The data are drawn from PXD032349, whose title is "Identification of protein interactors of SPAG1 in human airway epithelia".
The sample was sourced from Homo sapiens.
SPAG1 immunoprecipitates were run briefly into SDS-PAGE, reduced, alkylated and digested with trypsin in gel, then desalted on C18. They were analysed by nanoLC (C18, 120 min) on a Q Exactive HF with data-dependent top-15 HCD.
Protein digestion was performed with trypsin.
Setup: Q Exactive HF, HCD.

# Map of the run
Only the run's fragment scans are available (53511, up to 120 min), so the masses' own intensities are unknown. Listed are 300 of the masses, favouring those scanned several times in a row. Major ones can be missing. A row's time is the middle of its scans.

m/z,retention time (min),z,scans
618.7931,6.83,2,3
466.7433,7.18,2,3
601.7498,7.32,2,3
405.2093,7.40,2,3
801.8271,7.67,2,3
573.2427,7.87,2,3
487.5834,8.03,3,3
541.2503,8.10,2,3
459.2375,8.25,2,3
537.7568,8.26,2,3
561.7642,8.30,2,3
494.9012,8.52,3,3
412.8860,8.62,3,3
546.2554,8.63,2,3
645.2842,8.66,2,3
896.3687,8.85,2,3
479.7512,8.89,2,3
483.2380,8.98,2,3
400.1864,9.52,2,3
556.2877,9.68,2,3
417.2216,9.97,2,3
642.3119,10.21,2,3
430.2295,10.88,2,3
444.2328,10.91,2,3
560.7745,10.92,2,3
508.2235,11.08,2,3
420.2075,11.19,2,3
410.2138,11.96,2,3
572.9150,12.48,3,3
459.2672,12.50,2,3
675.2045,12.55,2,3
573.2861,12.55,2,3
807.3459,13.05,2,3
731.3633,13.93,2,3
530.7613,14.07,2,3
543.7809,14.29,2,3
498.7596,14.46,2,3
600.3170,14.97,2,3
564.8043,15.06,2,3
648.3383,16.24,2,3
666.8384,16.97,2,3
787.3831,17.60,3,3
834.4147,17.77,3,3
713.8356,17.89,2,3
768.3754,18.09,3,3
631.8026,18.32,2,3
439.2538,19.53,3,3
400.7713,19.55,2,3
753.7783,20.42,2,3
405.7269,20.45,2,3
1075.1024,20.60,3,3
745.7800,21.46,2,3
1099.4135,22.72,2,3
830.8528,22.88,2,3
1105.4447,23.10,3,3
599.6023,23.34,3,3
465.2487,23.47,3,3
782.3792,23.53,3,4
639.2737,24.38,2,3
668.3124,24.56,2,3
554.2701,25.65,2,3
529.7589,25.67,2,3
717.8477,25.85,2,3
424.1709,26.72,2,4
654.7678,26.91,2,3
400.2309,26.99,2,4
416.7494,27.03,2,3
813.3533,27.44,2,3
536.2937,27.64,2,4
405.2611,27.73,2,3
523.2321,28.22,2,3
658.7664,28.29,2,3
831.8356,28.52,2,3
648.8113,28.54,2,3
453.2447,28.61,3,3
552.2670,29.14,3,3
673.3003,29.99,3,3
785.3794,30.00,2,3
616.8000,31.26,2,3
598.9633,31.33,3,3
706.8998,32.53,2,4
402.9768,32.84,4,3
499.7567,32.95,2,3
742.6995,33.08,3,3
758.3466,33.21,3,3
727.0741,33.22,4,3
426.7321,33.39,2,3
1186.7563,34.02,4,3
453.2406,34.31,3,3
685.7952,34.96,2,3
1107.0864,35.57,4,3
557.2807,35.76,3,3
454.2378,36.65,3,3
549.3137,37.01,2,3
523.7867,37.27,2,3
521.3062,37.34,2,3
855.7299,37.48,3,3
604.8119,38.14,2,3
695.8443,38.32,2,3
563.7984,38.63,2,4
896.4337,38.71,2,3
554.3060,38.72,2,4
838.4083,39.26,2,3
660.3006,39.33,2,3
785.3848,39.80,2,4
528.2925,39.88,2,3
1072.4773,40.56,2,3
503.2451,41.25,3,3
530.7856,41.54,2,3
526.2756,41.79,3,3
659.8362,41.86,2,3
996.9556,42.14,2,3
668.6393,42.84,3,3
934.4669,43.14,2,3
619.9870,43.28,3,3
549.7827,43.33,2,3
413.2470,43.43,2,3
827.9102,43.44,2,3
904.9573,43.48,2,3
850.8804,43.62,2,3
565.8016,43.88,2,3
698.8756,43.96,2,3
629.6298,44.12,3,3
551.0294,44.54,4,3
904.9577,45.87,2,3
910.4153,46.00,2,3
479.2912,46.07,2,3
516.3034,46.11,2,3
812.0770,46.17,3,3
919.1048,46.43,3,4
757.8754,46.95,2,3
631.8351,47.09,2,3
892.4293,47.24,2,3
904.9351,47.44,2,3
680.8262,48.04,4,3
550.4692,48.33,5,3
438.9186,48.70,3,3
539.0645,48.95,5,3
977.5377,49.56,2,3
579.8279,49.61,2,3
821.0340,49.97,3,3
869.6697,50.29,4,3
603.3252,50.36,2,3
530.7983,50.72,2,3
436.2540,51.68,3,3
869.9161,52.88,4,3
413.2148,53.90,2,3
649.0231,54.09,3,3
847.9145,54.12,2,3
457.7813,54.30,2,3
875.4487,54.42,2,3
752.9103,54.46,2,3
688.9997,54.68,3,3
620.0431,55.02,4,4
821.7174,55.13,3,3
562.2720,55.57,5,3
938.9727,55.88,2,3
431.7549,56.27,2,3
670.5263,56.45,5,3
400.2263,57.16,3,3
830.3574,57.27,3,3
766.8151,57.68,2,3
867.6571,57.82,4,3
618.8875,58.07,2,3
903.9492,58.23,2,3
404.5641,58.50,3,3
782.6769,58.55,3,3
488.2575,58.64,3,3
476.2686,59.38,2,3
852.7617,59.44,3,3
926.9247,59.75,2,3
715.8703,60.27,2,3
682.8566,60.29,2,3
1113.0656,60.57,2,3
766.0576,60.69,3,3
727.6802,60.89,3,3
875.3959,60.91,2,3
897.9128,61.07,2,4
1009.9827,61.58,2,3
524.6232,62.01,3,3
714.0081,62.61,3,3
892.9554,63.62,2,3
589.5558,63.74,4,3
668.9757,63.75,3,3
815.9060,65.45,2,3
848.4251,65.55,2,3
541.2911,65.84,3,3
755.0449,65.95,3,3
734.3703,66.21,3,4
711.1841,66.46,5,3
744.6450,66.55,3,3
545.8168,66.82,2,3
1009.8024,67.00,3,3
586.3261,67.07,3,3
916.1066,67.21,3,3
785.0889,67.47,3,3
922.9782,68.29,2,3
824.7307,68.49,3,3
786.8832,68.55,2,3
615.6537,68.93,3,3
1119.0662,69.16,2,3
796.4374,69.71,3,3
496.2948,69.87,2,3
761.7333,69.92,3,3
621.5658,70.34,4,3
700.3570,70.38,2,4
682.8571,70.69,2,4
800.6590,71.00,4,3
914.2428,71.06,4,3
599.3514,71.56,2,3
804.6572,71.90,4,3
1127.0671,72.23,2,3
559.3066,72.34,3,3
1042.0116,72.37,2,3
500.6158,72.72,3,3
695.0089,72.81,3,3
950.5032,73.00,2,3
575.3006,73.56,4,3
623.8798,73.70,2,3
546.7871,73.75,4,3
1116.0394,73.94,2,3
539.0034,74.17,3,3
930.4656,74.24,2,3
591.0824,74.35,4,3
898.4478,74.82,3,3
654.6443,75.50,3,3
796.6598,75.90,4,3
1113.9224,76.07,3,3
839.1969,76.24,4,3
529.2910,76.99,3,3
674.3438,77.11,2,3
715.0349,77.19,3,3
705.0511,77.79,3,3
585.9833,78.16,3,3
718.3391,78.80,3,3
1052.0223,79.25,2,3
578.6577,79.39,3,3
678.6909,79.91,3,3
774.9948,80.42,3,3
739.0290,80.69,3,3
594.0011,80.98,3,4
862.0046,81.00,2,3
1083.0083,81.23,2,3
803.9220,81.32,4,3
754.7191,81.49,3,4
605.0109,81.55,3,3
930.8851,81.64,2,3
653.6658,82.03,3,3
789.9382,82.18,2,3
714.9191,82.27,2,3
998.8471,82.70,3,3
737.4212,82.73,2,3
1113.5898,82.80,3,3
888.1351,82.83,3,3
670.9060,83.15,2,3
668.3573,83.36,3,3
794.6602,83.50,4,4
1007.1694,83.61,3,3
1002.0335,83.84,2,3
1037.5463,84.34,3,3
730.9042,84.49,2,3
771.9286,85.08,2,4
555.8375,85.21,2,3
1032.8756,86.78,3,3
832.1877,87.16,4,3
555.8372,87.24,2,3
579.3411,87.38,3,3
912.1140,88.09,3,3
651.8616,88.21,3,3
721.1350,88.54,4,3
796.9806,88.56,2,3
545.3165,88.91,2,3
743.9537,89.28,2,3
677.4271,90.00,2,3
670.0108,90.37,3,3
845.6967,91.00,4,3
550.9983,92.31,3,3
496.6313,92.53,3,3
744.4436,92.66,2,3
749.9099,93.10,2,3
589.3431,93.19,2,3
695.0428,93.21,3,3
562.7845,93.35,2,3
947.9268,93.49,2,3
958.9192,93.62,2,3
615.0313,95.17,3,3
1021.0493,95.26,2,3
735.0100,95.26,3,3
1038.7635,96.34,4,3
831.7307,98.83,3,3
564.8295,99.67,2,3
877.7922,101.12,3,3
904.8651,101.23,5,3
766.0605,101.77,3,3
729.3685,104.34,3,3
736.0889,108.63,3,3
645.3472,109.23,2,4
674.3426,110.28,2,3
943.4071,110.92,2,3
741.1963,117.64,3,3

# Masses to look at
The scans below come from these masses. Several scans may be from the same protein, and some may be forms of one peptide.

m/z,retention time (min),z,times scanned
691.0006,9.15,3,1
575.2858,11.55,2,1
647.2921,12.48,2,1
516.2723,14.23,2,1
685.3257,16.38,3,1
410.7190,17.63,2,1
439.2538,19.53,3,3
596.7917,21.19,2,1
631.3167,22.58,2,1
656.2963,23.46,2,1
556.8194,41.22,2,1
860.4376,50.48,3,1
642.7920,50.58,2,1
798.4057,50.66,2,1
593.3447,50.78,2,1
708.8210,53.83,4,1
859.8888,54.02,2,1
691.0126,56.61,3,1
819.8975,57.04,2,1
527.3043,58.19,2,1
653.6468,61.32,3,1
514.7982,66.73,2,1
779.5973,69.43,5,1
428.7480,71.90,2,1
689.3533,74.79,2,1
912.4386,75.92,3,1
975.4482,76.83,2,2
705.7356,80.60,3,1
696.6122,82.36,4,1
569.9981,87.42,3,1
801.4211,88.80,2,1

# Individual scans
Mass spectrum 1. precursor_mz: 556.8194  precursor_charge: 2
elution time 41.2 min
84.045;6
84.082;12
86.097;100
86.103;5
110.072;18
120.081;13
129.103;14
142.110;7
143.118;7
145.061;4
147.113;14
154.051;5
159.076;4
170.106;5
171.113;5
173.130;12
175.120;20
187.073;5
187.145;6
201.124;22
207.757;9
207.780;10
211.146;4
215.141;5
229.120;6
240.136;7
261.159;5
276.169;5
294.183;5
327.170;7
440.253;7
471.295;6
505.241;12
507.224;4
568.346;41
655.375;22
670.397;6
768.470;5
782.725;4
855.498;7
Leading candidate: GSLSLSPPLNK
Chance of being right: 0.99
From: Intraflagellar transport protein 22 homolog (IFT22, Q9H7X7)
Identified fragments:
* 84.082 = K-NH3 immonium
* 86.097 = L/I immonium
* 129.103 = y(1)-H2O
* 145.061 = b(2)
* 147.113 = y(1)
* 173.130 = internal-SL-CO
* 201.124 = internal-SL
* 211.146 = internal-PL
* 240.136 = b(3)-H2O
* 261.159 = y(2)
* 276.169 = y(5)-NH3^2
* 327.170 = b(4)-H2O
* 440.253 = b(5)-H2O
* 471.295 = y(4)
* 568.346 = y(5)
* 655.375 = y(6)
* 768.470 = y(7)
* 855.498 = y(8)

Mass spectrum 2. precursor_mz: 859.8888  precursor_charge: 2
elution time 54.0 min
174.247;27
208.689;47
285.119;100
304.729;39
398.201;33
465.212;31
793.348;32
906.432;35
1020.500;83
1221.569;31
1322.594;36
Leading candidate: TSDFNTFLAQEGC(+57.02)TK
Chance of being right: 0.60
Close rivals: other - 0.40
From: Cysteine and histidine-rich domain-containing protein 1 (CHORDC1, Q9UHD1), if the peptide is right
Identified fragments:
* 465.212 = y(4)
* 793.348 = y(7)
* 906.432 = y(8)

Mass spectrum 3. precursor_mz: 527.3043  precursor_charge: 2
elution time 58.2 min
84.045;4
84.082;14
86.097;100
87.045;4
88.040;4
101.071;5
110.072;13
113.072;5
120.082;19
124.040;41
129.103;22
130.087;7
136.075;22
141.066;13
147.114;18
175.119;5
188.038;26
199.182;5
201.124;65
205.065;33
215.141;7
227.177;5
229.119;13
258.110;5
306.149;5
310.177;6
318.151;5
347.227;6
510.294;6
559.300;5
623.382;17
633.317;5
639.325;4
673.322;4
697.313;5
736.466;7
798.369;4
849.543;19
Leading candidate: GM(+15.99)LLLYSLK
Chance of being right: 0.99
From: Dynein axonemal intermediate chain 1 (DNAI1, Q9UI46)
Identified fragments:
* 84.082 = K-NH3 immonium
* 86.097 = L/I immonium
* 129.103 = y(1)-H2O
* 130.087 = y(1)-NH3
* 136.075 = Y immonium
* 141.066 = b(2)-CH4SO
* 147.114 = y(1)
* 199.182 = internal-LL-CO
* 201.124 = internal-SL
* 205.065 = b(2)
* 227.177 = internal-LL
* 318.151 = b(3)
* 347.227 = y(3)
* 510.294 = y(4)
* 623.382 = y(5)
* 736.466 = y(6)
* 849.543 = y(7)

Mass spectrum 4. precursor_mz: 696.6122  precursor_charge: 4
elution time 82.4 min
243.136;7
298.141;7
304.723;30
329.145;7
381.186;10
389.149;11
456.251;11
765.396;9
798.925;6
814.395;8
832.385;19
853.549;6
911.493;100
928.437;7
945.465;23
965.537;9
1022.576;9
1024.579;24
Leading candidate: unassigned

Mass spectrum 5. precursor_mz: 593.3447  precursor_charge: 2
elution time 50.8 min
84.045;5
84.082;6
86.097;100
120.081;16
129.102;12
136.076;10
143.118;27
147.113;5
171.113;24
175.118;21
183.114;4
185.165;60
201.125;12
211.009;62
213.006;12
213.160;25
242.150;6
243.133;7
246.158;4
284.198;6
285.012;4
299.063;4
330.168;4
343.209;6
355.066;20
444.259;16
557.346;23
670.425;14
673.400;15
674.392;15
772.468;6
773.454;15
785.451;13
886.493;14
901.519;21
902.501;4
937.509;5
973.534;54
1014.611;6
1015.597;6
Leading candidate: VLSTDILTAPR
Chance of being right: 0.99
From: Ral GTPase-activating protein subunit alpha-2 (RALGAPA2, Q2PPJ7)
Identified fragments:
* 86.097 = L/I immonium
* 175.118 = y(1)
* 183.114 = internal-LS-H2O
* 185.165 = a(2)
* 201.125 = internal-LS
* 213.160 = b(2)
* 330.168 = internal-TDI
* 343.209 = y(3)
* 444.259 = y(4)
* 557.346 = y(5)
* 670.425 = y(6)
* 785.451 = y(7)
* 886.493 = y(8)
* 973.534 = y(9)

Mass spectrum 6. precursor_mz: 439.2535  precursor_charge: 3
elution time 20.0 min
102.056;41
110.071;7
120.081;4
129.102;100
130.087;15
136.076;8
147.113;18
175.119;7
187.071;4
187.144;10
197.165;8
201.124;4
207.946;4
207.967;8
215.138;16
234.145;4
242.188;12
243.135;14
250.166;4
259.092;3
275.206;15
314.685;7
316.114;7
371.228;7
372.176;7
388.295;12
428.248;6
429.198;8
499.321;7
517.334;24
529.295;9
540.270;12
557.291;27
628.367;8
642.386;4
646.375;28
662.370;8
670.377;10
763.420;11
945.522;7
Leading candidate: (+42.01)-ATTQILEELKK
Chance of being right: 0.85
Close rivals: other - 0.15
From: Centromere protein F (CENPF, P49454)
Identified fragments:
* 102.056 = E immonium
* 129.102 = y(1)-H2O
* 130.087 = y(1)-NH3
* 147.113 = y(1)
* 250.166 = y(4)-H2O^2
* 275.206 = y(2)
* 314.685 = y(5)-H2O^2
* 371.228 = y(6)-H2O^2
* 372.176 = internal-LEE
* 388.295 = y(3)
* 499.321 = y(4)-H2O
* 517.334 = y(4)
* 529.295 = a(5)
* 540.270 = b(5)-NH3
* 557.291 = b(5)
* 628.367 = y(5)-H2O
* 646.375 = y(5)
* 670.377 = b(6)

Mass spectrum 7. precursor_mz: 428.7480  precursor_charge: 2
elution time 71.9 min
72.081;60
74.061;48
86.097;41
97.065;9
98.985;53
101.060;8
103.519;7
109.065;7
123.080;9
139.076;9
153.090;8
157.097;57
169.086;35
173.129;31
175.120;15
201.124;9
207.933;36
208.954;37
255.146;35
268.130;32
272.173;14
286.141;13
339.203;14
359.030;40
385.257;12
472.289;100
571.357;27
Leading candidate: VGVEVTPR
Chance of being right: 0.70
Close rivals: VGEVVTPR - 0.10; other - 0.20
From: Isoform 3 of SWI/SNF-related matrix-associated actin-dependent regulator of chromatin subfamily D member 2 (SMARCD2, Q92925-3), if the peptide is right
Identified fragments for the leading candidate:
* 72.081 = V immonium
* 74.061 = T immonium
* 157.097 = b(2)
* 175.120 = y(1)
* 255.146 = y(2)-NH3
* 268.130 = internal-GVE-H2O
* 272.173 = y(2)
* 286.141 = internal-GVE
* 472.289 = y(4)

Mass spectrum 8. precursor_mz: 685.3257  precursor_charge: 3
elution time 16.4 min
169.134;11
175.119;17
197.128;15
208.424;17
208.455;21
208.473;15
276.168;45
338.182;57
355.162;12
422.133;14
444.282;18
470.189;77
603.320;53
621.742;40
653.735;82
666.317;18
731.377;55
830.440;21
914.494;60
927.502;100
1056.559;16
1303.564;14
Leading candidate: (-17.03)-QKDDPVANM(+15.99)EPVQGENKR
Chance of being right: 0.99
From: Dynein axonemal assembly factor 10 (DNAAF10, Q96MX6)
Identified fragments:
* 169.134 = internal-PV-CO
* 175.119 = y(1)
* 197.128 = internal-PV
* 355.162 = b(3)
* 470.189 = b(4)
* 603.320 = y(5)
* 666.317 = b(6)
* 731.377 = y(6)
* 830.440 = y(7)
* 927.502 = y(8)
* 1056.559 = y(9)

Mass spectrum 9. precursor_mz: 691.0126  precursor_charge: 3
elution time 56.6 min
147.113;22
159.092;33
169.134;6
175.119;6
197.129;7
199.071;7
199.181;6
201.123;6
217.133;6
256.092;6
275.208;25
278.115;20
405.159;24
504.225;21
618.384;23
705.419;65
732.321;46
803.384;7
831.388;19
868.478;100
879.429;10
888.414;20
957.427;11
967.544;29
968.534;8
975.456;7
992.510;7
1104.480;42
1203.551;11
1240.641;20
Leading candidate: VPFC(+57.02)PMVGSEVYSTEIKK
Chance of being right: 0.98
From: RuvB-like 1 (RUVBL1, Q9Y265)
Identified fragments:
* 147.113 = y(1)
* 169.134 = a(2)
* 197.129 = b(2)
* 275.208 = y(2)
* 405.159 = internal-PFC(+57.02)
* 504.225 = b(4)
* 618.384 = y(5)
* 705.419 = y(6)
* 732.321 = b(6)
* 831.388 = b(7)
* 868.478 = y(7)
* 888.414 = b(8)
* 957.427 = b(9)-H2O
* 967.544 = y(8)
* 975.456 = b(9)
* 1104.480 = b(10)
* 1203.551 = b(11)
* 1240.641 = y(11)

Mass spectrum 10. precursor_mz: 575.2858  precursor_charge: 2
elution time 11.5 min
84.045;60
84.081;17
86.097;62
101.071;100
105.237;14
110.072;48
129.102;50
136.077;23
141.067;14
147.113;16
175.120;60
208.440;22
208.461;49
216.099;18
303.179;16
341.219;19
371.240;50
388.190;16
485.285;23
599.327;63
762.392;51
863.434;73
Leading candidate: ASQTYNNPVR
Chance of being right: 0.99
From: Dynein axonemal intermediate chain 1 (DNAI1, Q9UI46)
Identified fragments:
* 84.045 = Q-NH3 immonium
* 101.071 = Q immonium
* 136.077 = Y immonium
* 141.067 = b(2)-H2O
* 175.120 = y(1)
* 216.099 = internal-SQ
* 371.240 = y(3)
* 485.285 = y(4)
* 599.327 = y(5)
* 762.392 = y(6)
* 863.434 = y(7)

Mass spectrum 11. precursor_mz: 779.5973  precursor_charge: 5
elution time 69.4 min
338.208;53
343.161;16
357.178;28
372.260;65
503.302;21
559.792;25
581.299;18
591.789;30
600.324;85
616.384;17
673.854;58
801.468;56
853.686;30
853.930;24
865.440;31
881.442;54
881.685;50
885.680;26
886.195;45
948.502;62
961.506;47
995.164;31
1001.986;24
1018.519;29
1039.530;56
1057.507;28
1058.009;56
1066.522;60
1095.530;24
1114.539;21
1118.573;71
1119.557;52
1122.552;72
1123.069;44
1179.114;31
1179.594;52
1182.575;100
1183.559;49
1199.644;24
Leading candidate: EIIQDVTLHDLDVANARPQGGQDILSM(+15.99)M(+15.99)GQLMKPK
Chance of being right: 0.60
Close rivals: other - 0.40
From: RuvB-like 1 (RUVBL1, Q9Y265), if the peptide is right
Identified fragments:
* 338.208 = b(3)-H2O
* 343.161 = internal-QDV
* 357.178 = internal-IQD
* 372.260 = y(3)
* 503.302 = y(4)
* 559.792 = y(10)-CH4SO^2
* 581.299 = b(5)-H2O
* 591.789 = y(10)^2
* 616.384 = y(5)
* 801.468 = y(7)
* 865.440 = b(16)-H2O^2
* 948.502 = y(8)
* 1095.530 = y(9)
* 1118.573 = y(10)-CH4SO
* 1182.575 = y(10)

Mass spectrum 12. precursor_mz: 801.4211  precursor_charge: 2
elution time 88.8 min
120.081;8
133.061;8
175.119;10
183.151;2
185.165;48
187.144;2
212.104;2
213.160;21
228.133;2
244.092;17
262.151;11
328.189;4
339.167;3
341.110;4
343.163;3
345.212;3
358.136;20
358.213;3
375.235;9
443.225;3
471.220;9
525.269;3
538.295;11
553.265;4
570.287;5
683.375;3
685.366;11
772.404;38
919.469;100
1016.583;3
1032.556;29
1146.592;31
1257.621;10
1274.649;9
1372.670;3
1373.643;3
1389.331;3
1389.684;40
Leading candidate: LVDQNIFSFYLSR
Chance of being right: 0.99
From: Cathepsin D (CTSD, P07339)
Identified fragments:
* 120.081 = F immonium
* 175.119 = y(1)
* 185.165 = a(2)
* 213.160 = b(2)
* 228.133 = internal-NI
* 244.092 = internal-DQ
* 262.151 = y(2)
* 328.189 = b(3)
* 343.163 = internal-VDQ
* 358.136 = internal-DQN
* 358.213 = y(3)-NH3
* 375.235 = y(3)
* 471.220 = internal-DQNI
* 538.295 = y(4)
* 553.265 = b(5)-NH3
* 570.287 = b(5)
* 683.375 = b(6)
* 685.366 = y(5)
* 772.404 = y(6)
* 919.469 = y(7)
* 1032.556 = y(8)
* 1146.592 = y(9)
* 1257.621 = y(10)-NH3
* 1274.649 = y(10)
* 1372.670 = y(11)-NH3
* 1389.684 = y(11)

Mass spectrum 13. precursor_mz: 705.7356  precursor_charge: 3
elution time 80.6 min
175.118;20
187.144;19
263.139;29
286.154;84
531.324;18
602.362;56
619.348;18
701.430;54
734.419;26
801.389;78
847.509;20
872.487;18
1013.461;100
Leading candidate: IHQIELIPNDQLVAVISGR
Chance of being right: 0.90
From: Serine/threonine-protein kinase MRCK alpha (CDC42BPA, Q5VT25)
Identified fragments:
* 175.118 = y(1)
* 531.324 = y(5)
* 602.362 = y(6)
* 701.430 = y(7)
* 734.419 = b(6)
* 847.509 = b(7)

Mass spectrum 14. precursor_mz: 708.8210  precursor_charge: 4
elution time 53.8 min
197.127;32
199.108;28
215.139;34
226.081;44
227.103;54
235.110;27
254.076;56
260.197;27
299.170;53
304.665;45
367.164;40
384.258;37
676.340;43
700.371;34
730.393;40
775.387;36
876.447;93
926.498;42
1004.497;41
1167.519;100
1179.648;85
Leading candidate: FDPETNSDDAC(+57.02)TYHPGVPVFHDALK
Chance of being right: 0.60
Close rivals: other - 0.40
From: Cysteine and histidine-rich domain-containing protein 1 (CHORDC1, Q9UHD1), if the peptide is right
Identified fragments:
* 235.110 = a(2)
* 260.197 = y(2)
* 730.393 = y(6)
* 926.498 = y(8)
* 1179.648 = y(11)

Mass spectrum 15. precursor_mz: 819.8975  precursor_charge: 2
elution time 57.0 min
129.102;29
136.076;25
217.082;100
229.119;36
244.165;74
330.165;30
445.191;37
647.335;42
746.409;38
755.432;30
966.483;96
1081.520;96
Leading candidate: TDLDLDGYVSGQEVK
Chance of being right: 0.99
From: Epidermal growth factor receptor substrate 15-like 1 (EPS15L1, Q9UBC2)
Identified fragments:
* 129.102 = y(1)-H2O
* 136.076 = Y immonium
* 217.082 = b(2)
* 229.119 = internal-DL
* 330.165 = b(3)
* 445.191 = b(4)
* 647.335 = y(6)
* 746.409 = y(7)
* 966.483 = y(9)
* 1081.520 = y(10)

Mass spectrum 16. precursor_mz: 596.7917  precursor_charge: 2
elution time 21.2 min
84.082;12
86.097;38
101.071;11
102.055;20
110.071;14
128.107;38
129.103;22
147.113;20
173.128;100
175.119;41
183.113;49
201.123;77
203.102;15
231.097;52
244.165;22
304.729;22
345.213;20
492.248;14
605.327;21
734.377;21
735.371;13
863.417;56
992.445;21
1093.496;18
Leading candidate: VTEEELM(+15.99)TPK
Chance of being right: 0.99
From: Dynein axonemal intermediate chain 1 (DNAI1, Q9UI46)
Identified fragments:
* 84.082 = K-NH3 immonium
* 86.097 = L/I immonium
* 102.055 = E immonium
* 129.103 = y(1)-H2O
* 147.113 = y(1)
* 173.128 = a(2)
* 183.113 = b(2)-H2O
* 201.123 = b(2)
* 203.102 = internal-TE-CO
* 231.097 = internal-TE
* 244.165 = y(2)
* 345.213 = y(3)
* 492.248 = y(4)
* 605.327 = y(5)
* 734.377 = y(6)
* 863.417 = y(7)
* 1093.496 = y(9)

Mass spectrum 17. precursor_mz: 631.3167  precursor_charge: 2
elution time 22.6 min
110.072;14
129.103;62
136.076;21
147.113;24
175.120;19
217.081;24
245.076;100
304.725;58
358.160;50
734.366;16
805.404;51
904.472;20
Leading candidate: DELVAGSQESVK
Chance of being right: 0.90
From: Dynein axonemal intermediate chain 1 (DNAI1, Q9UI46)
Identified fragments:
* 129.103 = y(1)-H2O
* 147.113 = y(1)
* 217.081 = a(2)
* 245.076 = b(2)
* 358.160 = b(3)
* 734.366 = y(7)
* 805.404 = y(8)
* 904.472 = y(9)

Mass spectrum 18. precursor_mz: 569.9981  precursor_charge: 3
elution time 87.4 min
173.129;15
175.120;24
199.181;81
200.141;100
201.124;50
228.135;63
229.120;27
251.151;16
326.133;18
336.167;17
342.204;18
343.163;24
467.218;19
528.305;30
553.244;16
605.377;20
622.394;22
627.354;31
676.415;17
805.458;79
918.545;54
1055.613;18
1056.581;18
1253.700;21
Leading candidate: no confident match

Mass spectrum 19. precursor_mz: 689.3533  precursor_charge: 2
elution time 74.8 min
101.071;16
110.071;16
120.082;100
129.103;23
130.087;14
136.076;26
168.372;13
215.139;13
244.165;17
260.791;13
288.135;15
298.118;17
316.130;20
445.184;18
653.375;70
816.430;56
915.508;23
Leading candidate: EWFVYPGNPLR
Chance of being right: 0.90
From: Constitutive coactivator of peroxisome proliferator-activated receptor gamma (FAM120B, Q96EK7)
Identified fragments:
* 120.082 = F immonium
* 136.076 = Y immonium
* 288.135 = a(2)
* 298.118 = b(2)-H2O
* 316.130 = b(2)
* 445.184 = b(3)-H2O
* 653.375 = y(6)
* 816.430 = y(7)
* 915.508 = y(8)

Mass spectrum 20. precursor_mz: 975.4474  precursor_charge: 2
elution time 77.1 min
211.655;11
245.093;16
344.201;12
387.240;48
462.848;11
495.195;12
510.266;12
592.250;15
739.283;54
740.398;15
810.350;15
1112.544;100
Leading candidate: VPFC(+47.98)PM(+15.99)VGSEVYSTEIK
Chance of being right: 0.40
Close rivals: other - 0.60
From: RuvB-like 1 (RUVBL1, Q9Y265), if the peptide is right
Identified fragments:
* 344.201 = b(3)
* 495.195 = b(4)
* 592.250 = b(5)
* 739.283 = b(6)

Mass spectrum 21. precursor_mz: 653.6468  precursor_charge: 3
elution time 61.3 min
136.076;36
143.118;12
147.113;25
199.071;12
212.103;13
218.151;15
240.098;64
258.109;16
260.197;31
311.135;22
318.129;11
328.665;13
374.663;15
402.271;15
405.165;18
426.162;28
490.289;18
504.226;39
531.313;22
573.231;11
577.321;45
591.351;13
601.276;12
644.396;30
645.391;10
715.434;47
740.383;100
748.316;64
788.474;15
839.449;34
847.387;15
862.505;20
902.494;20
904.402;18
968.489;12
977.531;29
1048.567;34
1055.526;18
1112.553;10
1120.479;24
Leading candidate: VPFC(+57.02)PM(+15.99)VGSEVYSTEIK
Chance of being right: 0.98
From: RuvB-like 1 (RUVBL1, Q9Y265)
Identified fragments:
* 136.076 = Y immonium
* 147.113 = y(1)
* 260.197 = y(2)
* 318.129 = internal-STE
* 490.289 = y(4)
* 504.226 = b(4)
* 577.321 = y(5)
* 601.276 = b(5)
* 740.383 = y(6)
* 748.316 = b(6)
* 839.449 = y(7)
* 847.387 = b(7)
* 904.402 = b(8)
* 968.489 = y(8)
* 1055.526 = y(9)
* 1112.553 = y(10)
* 1120.479 = b(10)
Looks chimeric with: EQADFALEALAK [z=2] - y(2) 218.151, b(2) 258.109, y(4) 402.271, y(5) 531.313, y(6) 644.396, y(7) 715.434, y(8) 862.505, y(9) 977.531, y(10) 1048.567

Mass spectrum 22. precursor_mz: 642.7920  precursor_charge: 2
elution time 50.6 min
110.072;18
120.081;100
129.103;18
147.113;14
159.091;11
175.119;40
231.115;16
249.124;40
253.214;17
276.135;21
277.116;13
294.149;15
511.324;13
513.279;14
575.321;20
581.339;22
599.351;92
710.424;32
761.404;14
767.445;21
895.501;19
Leading candidate: FESC(+57.02)WPALM(+15.99)K
Chance of being right: 0.99
From: Intraflagellar transport protein 22 homolog (IFT22, Q9H7X7)
Identified fragments:
* 120.081 = F immonium
* 129.103 = y(1)-H2O
* 147.113 = y(1)
* 159.091 = W immonium
* 249.124 = a(2)
* 276.135 = y(2)-H2O
* 277.116 = b(2)
* 294.149 = y(2)
* 511.324 = y(5)-CH4SO
* 575.321 = y(5)
* 761.404 = y(6)

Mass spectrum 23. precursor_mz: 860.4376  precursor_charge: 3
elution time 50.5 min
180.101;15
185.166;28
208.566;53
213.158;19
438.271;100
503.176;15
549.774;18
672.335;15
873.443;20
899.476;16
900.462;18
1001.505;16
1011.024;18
Leading candidate: LVAC(+57.02)AQSGHEVTLSNLNLSM(+15.99)PPPK
Chance of being right: 0.60
Close rivals: other - 0.40
From: Epidermal growth factor receptor substrate 15-like 1 (EPS15L1, Q9UBC2), if the peptide is right
Identified fragments:
* 185.166 = a(2)
* 213.158 = b(2)
* 438.271 = y(4)
* 672.335 = y(6)
* 899.476 = y(8)

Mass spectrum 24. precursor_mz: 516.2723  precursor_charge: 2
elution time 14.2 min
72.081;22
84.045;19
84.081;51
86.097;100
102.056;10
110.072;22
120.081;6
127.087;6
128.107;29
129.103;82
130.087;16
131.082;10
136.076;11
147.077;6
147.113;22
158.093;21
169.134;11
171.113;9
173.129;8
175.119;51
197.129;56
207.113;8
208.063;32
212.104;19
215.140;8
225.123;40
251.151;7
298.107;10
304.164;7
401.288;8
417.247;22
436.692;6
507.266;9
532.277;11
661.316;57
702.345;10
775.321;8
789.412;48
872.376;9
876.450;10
Leading candidate: KIEELDER
Chance of being right: 0.65
Close rivals: other - 0.35
From: Protein NPAT (NPAT, Q14207), if the peptide is right
Identified fragments:
* 84.045 = E-H2O immonium
* 84.081 = K-NH3 immonium
* 86.097 = L/I immonium
* 102.056 = E immonium
* 158.093 = y(1)-NH3
* 175.119 = y(1)
* 304.164 = y(2)
* 507.266 = parent-H2O^2
* 532.277 = y(4)
* 661.316 = y(5)

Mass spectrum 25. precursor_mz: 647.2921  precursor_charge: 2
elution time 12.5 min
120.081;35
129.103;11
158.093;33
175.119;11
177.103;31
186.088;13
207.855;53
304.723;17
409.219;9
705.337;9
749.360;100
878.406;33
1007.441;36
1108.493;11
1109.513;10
Leading candidate: NATEEPNEYAR
Chance of being right: 0.99
From: Ral GTPase-activating protein subunit alpha-2 (RALGAPA2, Q2PPJ7)
Identified fragments:
* 158.093 = a(2)
* 175.119 = y(1)
* 186.088 = b(2)
* 409.219 = y(3)
* 749.360 = y(6)
* 878.406 = y(7)
* 1007.441 = y(8)
* 1108.493 = y(9)

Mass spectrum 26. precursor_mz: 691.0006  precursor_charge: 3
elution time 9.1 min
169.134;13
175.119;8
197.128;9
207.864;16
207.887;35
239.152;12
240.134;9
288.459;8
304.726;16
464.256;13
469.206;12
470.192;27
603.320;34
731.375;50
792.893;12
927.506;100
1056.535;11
Against scan 8, the neutral mass is about 17.02 Da heavier. Recurring here: scan 8's y(1), y(5), y(6) and y(8).
Leading candidate: QKDDPVANM(+15.99)EPVQGENKR
Chance of being right: 0.90
From: Dynein axonemal assembly factor 10 (DNAAF10, Q96MX6)
Identified fragments:
* 169.134 = internal-PV-CO
* 175.119 = y(1)
* 197.128 = internal-PV
* 239.152 = b(2)-H2O
* 240.134 = b(2)-NH3
* 464.256 = y(8)^2
* 469.206 = b(4)-H2O
* 470.192 = b(4)-NH3
* 603.320 = y(5)
* 731.375 = y(6)
* 792.893 = y(14)^2
* 927.506 = y(8)
* 1056.535 = y(9)

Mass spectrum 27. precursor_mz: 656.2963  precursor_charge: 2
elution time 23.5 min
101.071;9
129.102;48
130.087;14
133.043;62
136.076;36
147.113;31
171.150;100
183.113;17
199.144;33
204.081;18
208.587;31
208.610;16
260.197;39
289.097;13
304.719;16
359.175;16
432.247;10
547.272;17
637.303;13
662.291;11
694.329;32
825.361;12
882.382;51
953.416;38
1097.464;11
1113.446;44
Leading candidate: VVC(+57.02)AGYDN(+0.98)GDIK
Chance of being right: 0.99
From: Dynein axonemal assembly factor 10 (DNAAF10, Q96MX6)
Identified fragments:
* 129.102 = y(1)-H2O
* 130.087 = y(1)-NH3
* 133.043 = C(cam) immonium
* 136.076 = Y immonium
* 147.113 = y(1)
* 171.150 = a(2)
* 199.144 = b(2)
* 260.197 = y(2)
* 289.097 = internal-C(+57.02)AG
* 359.175 = b(3)
* 432.247 = y(4)
* 547.272 = y(5)
* 662.291 = y(6)
* 825.361 = y(7)
* 882.382 = y(8)
* 953.416 = y(9)
* 1113.446 = y(10)

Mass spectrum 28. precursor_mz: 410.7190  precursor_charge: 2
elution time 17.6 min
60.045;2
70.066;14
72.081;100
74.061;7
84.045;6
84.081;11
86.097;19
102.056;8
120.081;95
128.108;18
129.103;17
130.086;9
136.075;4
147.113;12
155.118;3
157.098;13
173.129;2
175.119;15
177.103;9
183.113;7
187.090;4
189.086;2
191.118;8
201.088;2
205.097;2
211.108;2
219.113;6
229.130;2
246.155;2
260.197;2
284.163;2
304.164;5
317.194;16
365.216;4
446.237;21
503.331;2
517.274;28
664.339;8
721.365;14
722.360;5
Leading candidate: VGFAEAAR
Chance of being right: 0.99
From: Cathepsin D (CTSD, P07339)
Identified fragments:
* 72.081 = V immonium
* 84.045 = E-H2O immonium
* 102.056 = E immonium
* 120.081 = F immonium
* 129.103 = a(2)
* 157.098 = b(2)
* 175.119 = y(1)
* 177.103 = internal-GF-CO
* 191.118 = internal-FA-CO
* 201.088 = internal-AE
* 205.097 = internal-GF
* 219.113 = internal-FA
* 229.130 = y(2)-NH3
* 246.155 = y(2)
* 304.164 = b(3)
* 317.194 = y(3)
* 446.237 = y(4)
* 517.274 = y(5)
* 664.339 = y(6)
* 721.365 = y(7)

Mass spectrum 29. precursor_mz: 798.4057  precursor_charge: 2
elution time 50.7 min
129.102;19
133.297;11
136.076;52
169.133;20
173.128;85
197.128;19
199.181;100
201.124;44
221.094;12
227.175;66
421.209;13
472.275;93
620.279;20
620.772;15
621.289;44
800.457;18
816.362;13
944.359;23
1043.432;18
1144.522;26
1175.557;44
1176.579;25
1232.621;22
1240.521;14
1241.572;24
Leading candidate: TVYGVEM(+15.99)TNLPLDK
Chance of being right: 0.90
From: Ral GTPase-activating protein subunit alpha-2 (RALGAPA2, Q2PPJ7)
Identified fragments:
* 129.102 = y(1)-H2O
* 136.076 = Y immonium
* 173.128 = a(2)
* 201.124 = b(2)
* 421.209 = b(4)
* 472.275 = y(4)
* 800.457 = y(7)
* 1232.621 = y(11)

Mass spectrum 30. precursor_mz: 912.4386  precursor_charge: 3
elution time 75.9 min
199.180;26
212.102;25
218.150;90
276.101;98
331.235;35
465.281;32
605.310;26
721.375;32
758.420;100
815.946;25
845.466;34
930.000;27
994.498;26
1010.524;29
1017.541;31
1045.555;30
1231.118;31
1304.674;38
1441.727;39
Leading candidate: M(+15.99)QM(+15.99)NTNQLTSIHADLC(+57.02)QLC(+57.02)LLAK
Chance of being right: 0.60
Close rivals: other - 0.40
From: COP9 signalosome complex subunit 3 (COPS3, Q9UNS2), if the peptide is right
Identified fragments:
* 212.102 = b(2)-CH4SO
* 218.150 = y(2)
* 276.101 = b(2)
* 331.235 = y(3)
* 721.375 = y(12)^2
* 1304.674 = y(11)
* 1441.727 = y(12)

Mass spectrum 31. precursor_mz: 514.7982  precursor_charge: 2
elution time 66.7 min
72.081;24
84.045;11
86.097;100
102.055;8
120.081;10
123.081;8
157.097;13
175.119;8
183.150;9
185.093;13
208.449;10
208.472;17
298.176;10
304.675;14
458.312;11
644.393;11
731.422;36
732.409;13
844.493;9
Leading candidate: SPLSWGLLR
Chance of being right: 0.99
From: Alpha-L-iduronidase (IDUA, P35475)
Identified fragments:
* 86.097 = L/I immonium
* 157.097 = a(2)
* 175.119 = y(1)
* 185.093 = b(2)
* 298.176 = b(3)
* 458.312 = y(4)
* 644.393 = y(5)
* 731.422 = y(6)
* 844.493 = y(7)

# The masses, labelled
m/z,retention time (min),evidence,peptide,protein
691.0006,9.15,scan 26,QKDDPVANM(+15.99)EPVQGENKR,DNAAF10
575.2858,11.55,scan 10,ASQTYNNPVR,DNAI1
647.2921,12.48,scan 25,NATEEPNEYAR,RALGAPA2
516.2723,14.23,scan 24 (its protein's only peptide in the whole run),KIEELDER (uncertain),"NPAT, if the peptide is right (rests on one peptide)"
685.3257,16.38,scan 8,(-17.03)-QKDDPVANM(+15.99)EPVQGENKR,DNAAF10
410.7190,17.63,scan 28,VGFAEAAR,CTSD
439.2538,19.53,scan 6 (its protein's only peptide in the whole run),(+42.01)-ATTQILEELKK,CENPF (rests on one peptide)
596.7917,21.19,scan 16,VTEEELM(+15.99)TPK,DNAI1
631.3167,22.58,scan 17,DELVAGSQESVK,DNAI1
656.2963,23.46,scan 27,VVC(+57.02)AGYDN(+0.98)GDIK,DNAAF10
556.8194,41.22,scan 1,GSLSLSPPLNK,IFT22
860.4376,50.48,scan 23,LVAC(+57.02)AQSGHEVTLSNLNLSM(+15.99)PPPK (uncertain),"EPS15L1, if the peptide is right"
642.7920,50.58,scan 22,FESC(+57.02)WPALM(+15.99)K,IFT22
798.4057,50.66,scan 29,TVYGVEM(+15.99)TNLPLDK,RALGAPA2
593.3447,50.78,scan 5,VLSTDILTAPR,RALGAPA2
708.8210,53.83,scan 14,FDPETNSDDAC(+57.02)TYHPGVPVFHDALK (uncertain),"CHORDC1, if the peptide is right"
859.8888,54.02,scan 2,TSDFNTFLAQEGC(+57.02)TK (uncertain),"CHORDC1, if the peptide is right"
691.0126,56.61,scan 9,VPFC(+57.02)PMVGSEVYSTEIKK,RUVBL1
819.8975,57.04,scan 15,TDLDLDGYVSGQEVK,EPS15L1
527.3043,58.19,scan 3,GM(+15.99)LLLYSLK,DNAI1
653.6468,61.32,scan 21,VPFC(+57.02)PM(+15.99)VGSEVYSTEIK,RUVBL1
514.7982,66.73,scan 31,SPLSWGLLR,IDUA
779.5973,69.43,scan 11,EIIQDVTLHDLDVANARPQGGQDILSM(+15.99)M(+15.99)GQLMKPK (uncertain),"RUVBL1, if the peptide is right"
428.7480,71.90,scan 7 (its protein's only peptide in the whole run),VGVEVTPR (uncertain),"SMARCD2, if the peptide is right (rests on one peptide)"
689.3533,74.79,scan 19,EWFVYPGNPLR,FAM120B
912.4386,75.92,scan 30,M(+15.99)QM(+15.99)NTNQLTSIHADLC(+57.02)QLC(+57.02)LLAK (uncertain),"COPS3, if the peptide is right"
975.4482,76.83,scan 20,VPFC(+47.98)PM(+15.99)VGSEVYSTEIK (only a guess),"RUVBL1, if the peptide is right"
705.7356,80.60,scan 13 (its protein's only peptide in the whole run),IHQIELIPNDQLVAVISGR,CDC42BPA (rests on one peptide)
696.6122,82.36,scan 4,unknown,-
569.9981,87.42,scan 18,unknown,-
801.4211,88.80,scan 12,LVDQNIFSFYLSR,CTSD

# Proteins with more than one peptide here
- Scans 1 and 22: 2 peptides of Intraflagellar transport protein 22 homolog (IFT22, Q9H7X7). These scans cover residues 70-79 and 132-142 of its 185 residues.
- Scans 3, 10, 16 and 17: 4 peptides of Dynein axonemal intermediate chain 1 (DNAI1, Q9UI46). These scans cover residues 125-136, 172-181, 198-207 and 363-371 of its 699 residues.
- Scans 5, 25 and 29: 3 peptides of Ral GTPase-activating protein subunit alpha-2 (RALGAPA2, Q2PPJ7). These scans cover residues 654-667, 1088-1098 and 1148-1158 of its 1873 residues.
- Scans 8, 26 and 27: 2 peptides of Dynein axonemal assembly factor 10 (DNAAF10, Q96MX6). These scans cover residues 148-165 and 182-193 of its 357 residues.
- Scans 9 and 21: 2 peptides of RuvB-like 1 (RUVBL1, Q9Y265). These scans cover residues 91-108 of its 456 residues. Scans 11 and 20 may belong here too.
- Scans 12 and 28: 2 peptides of Cathepsin D (CTSD, P07339). These scans cover residues 223-235 and 404-411 of its 412 residues.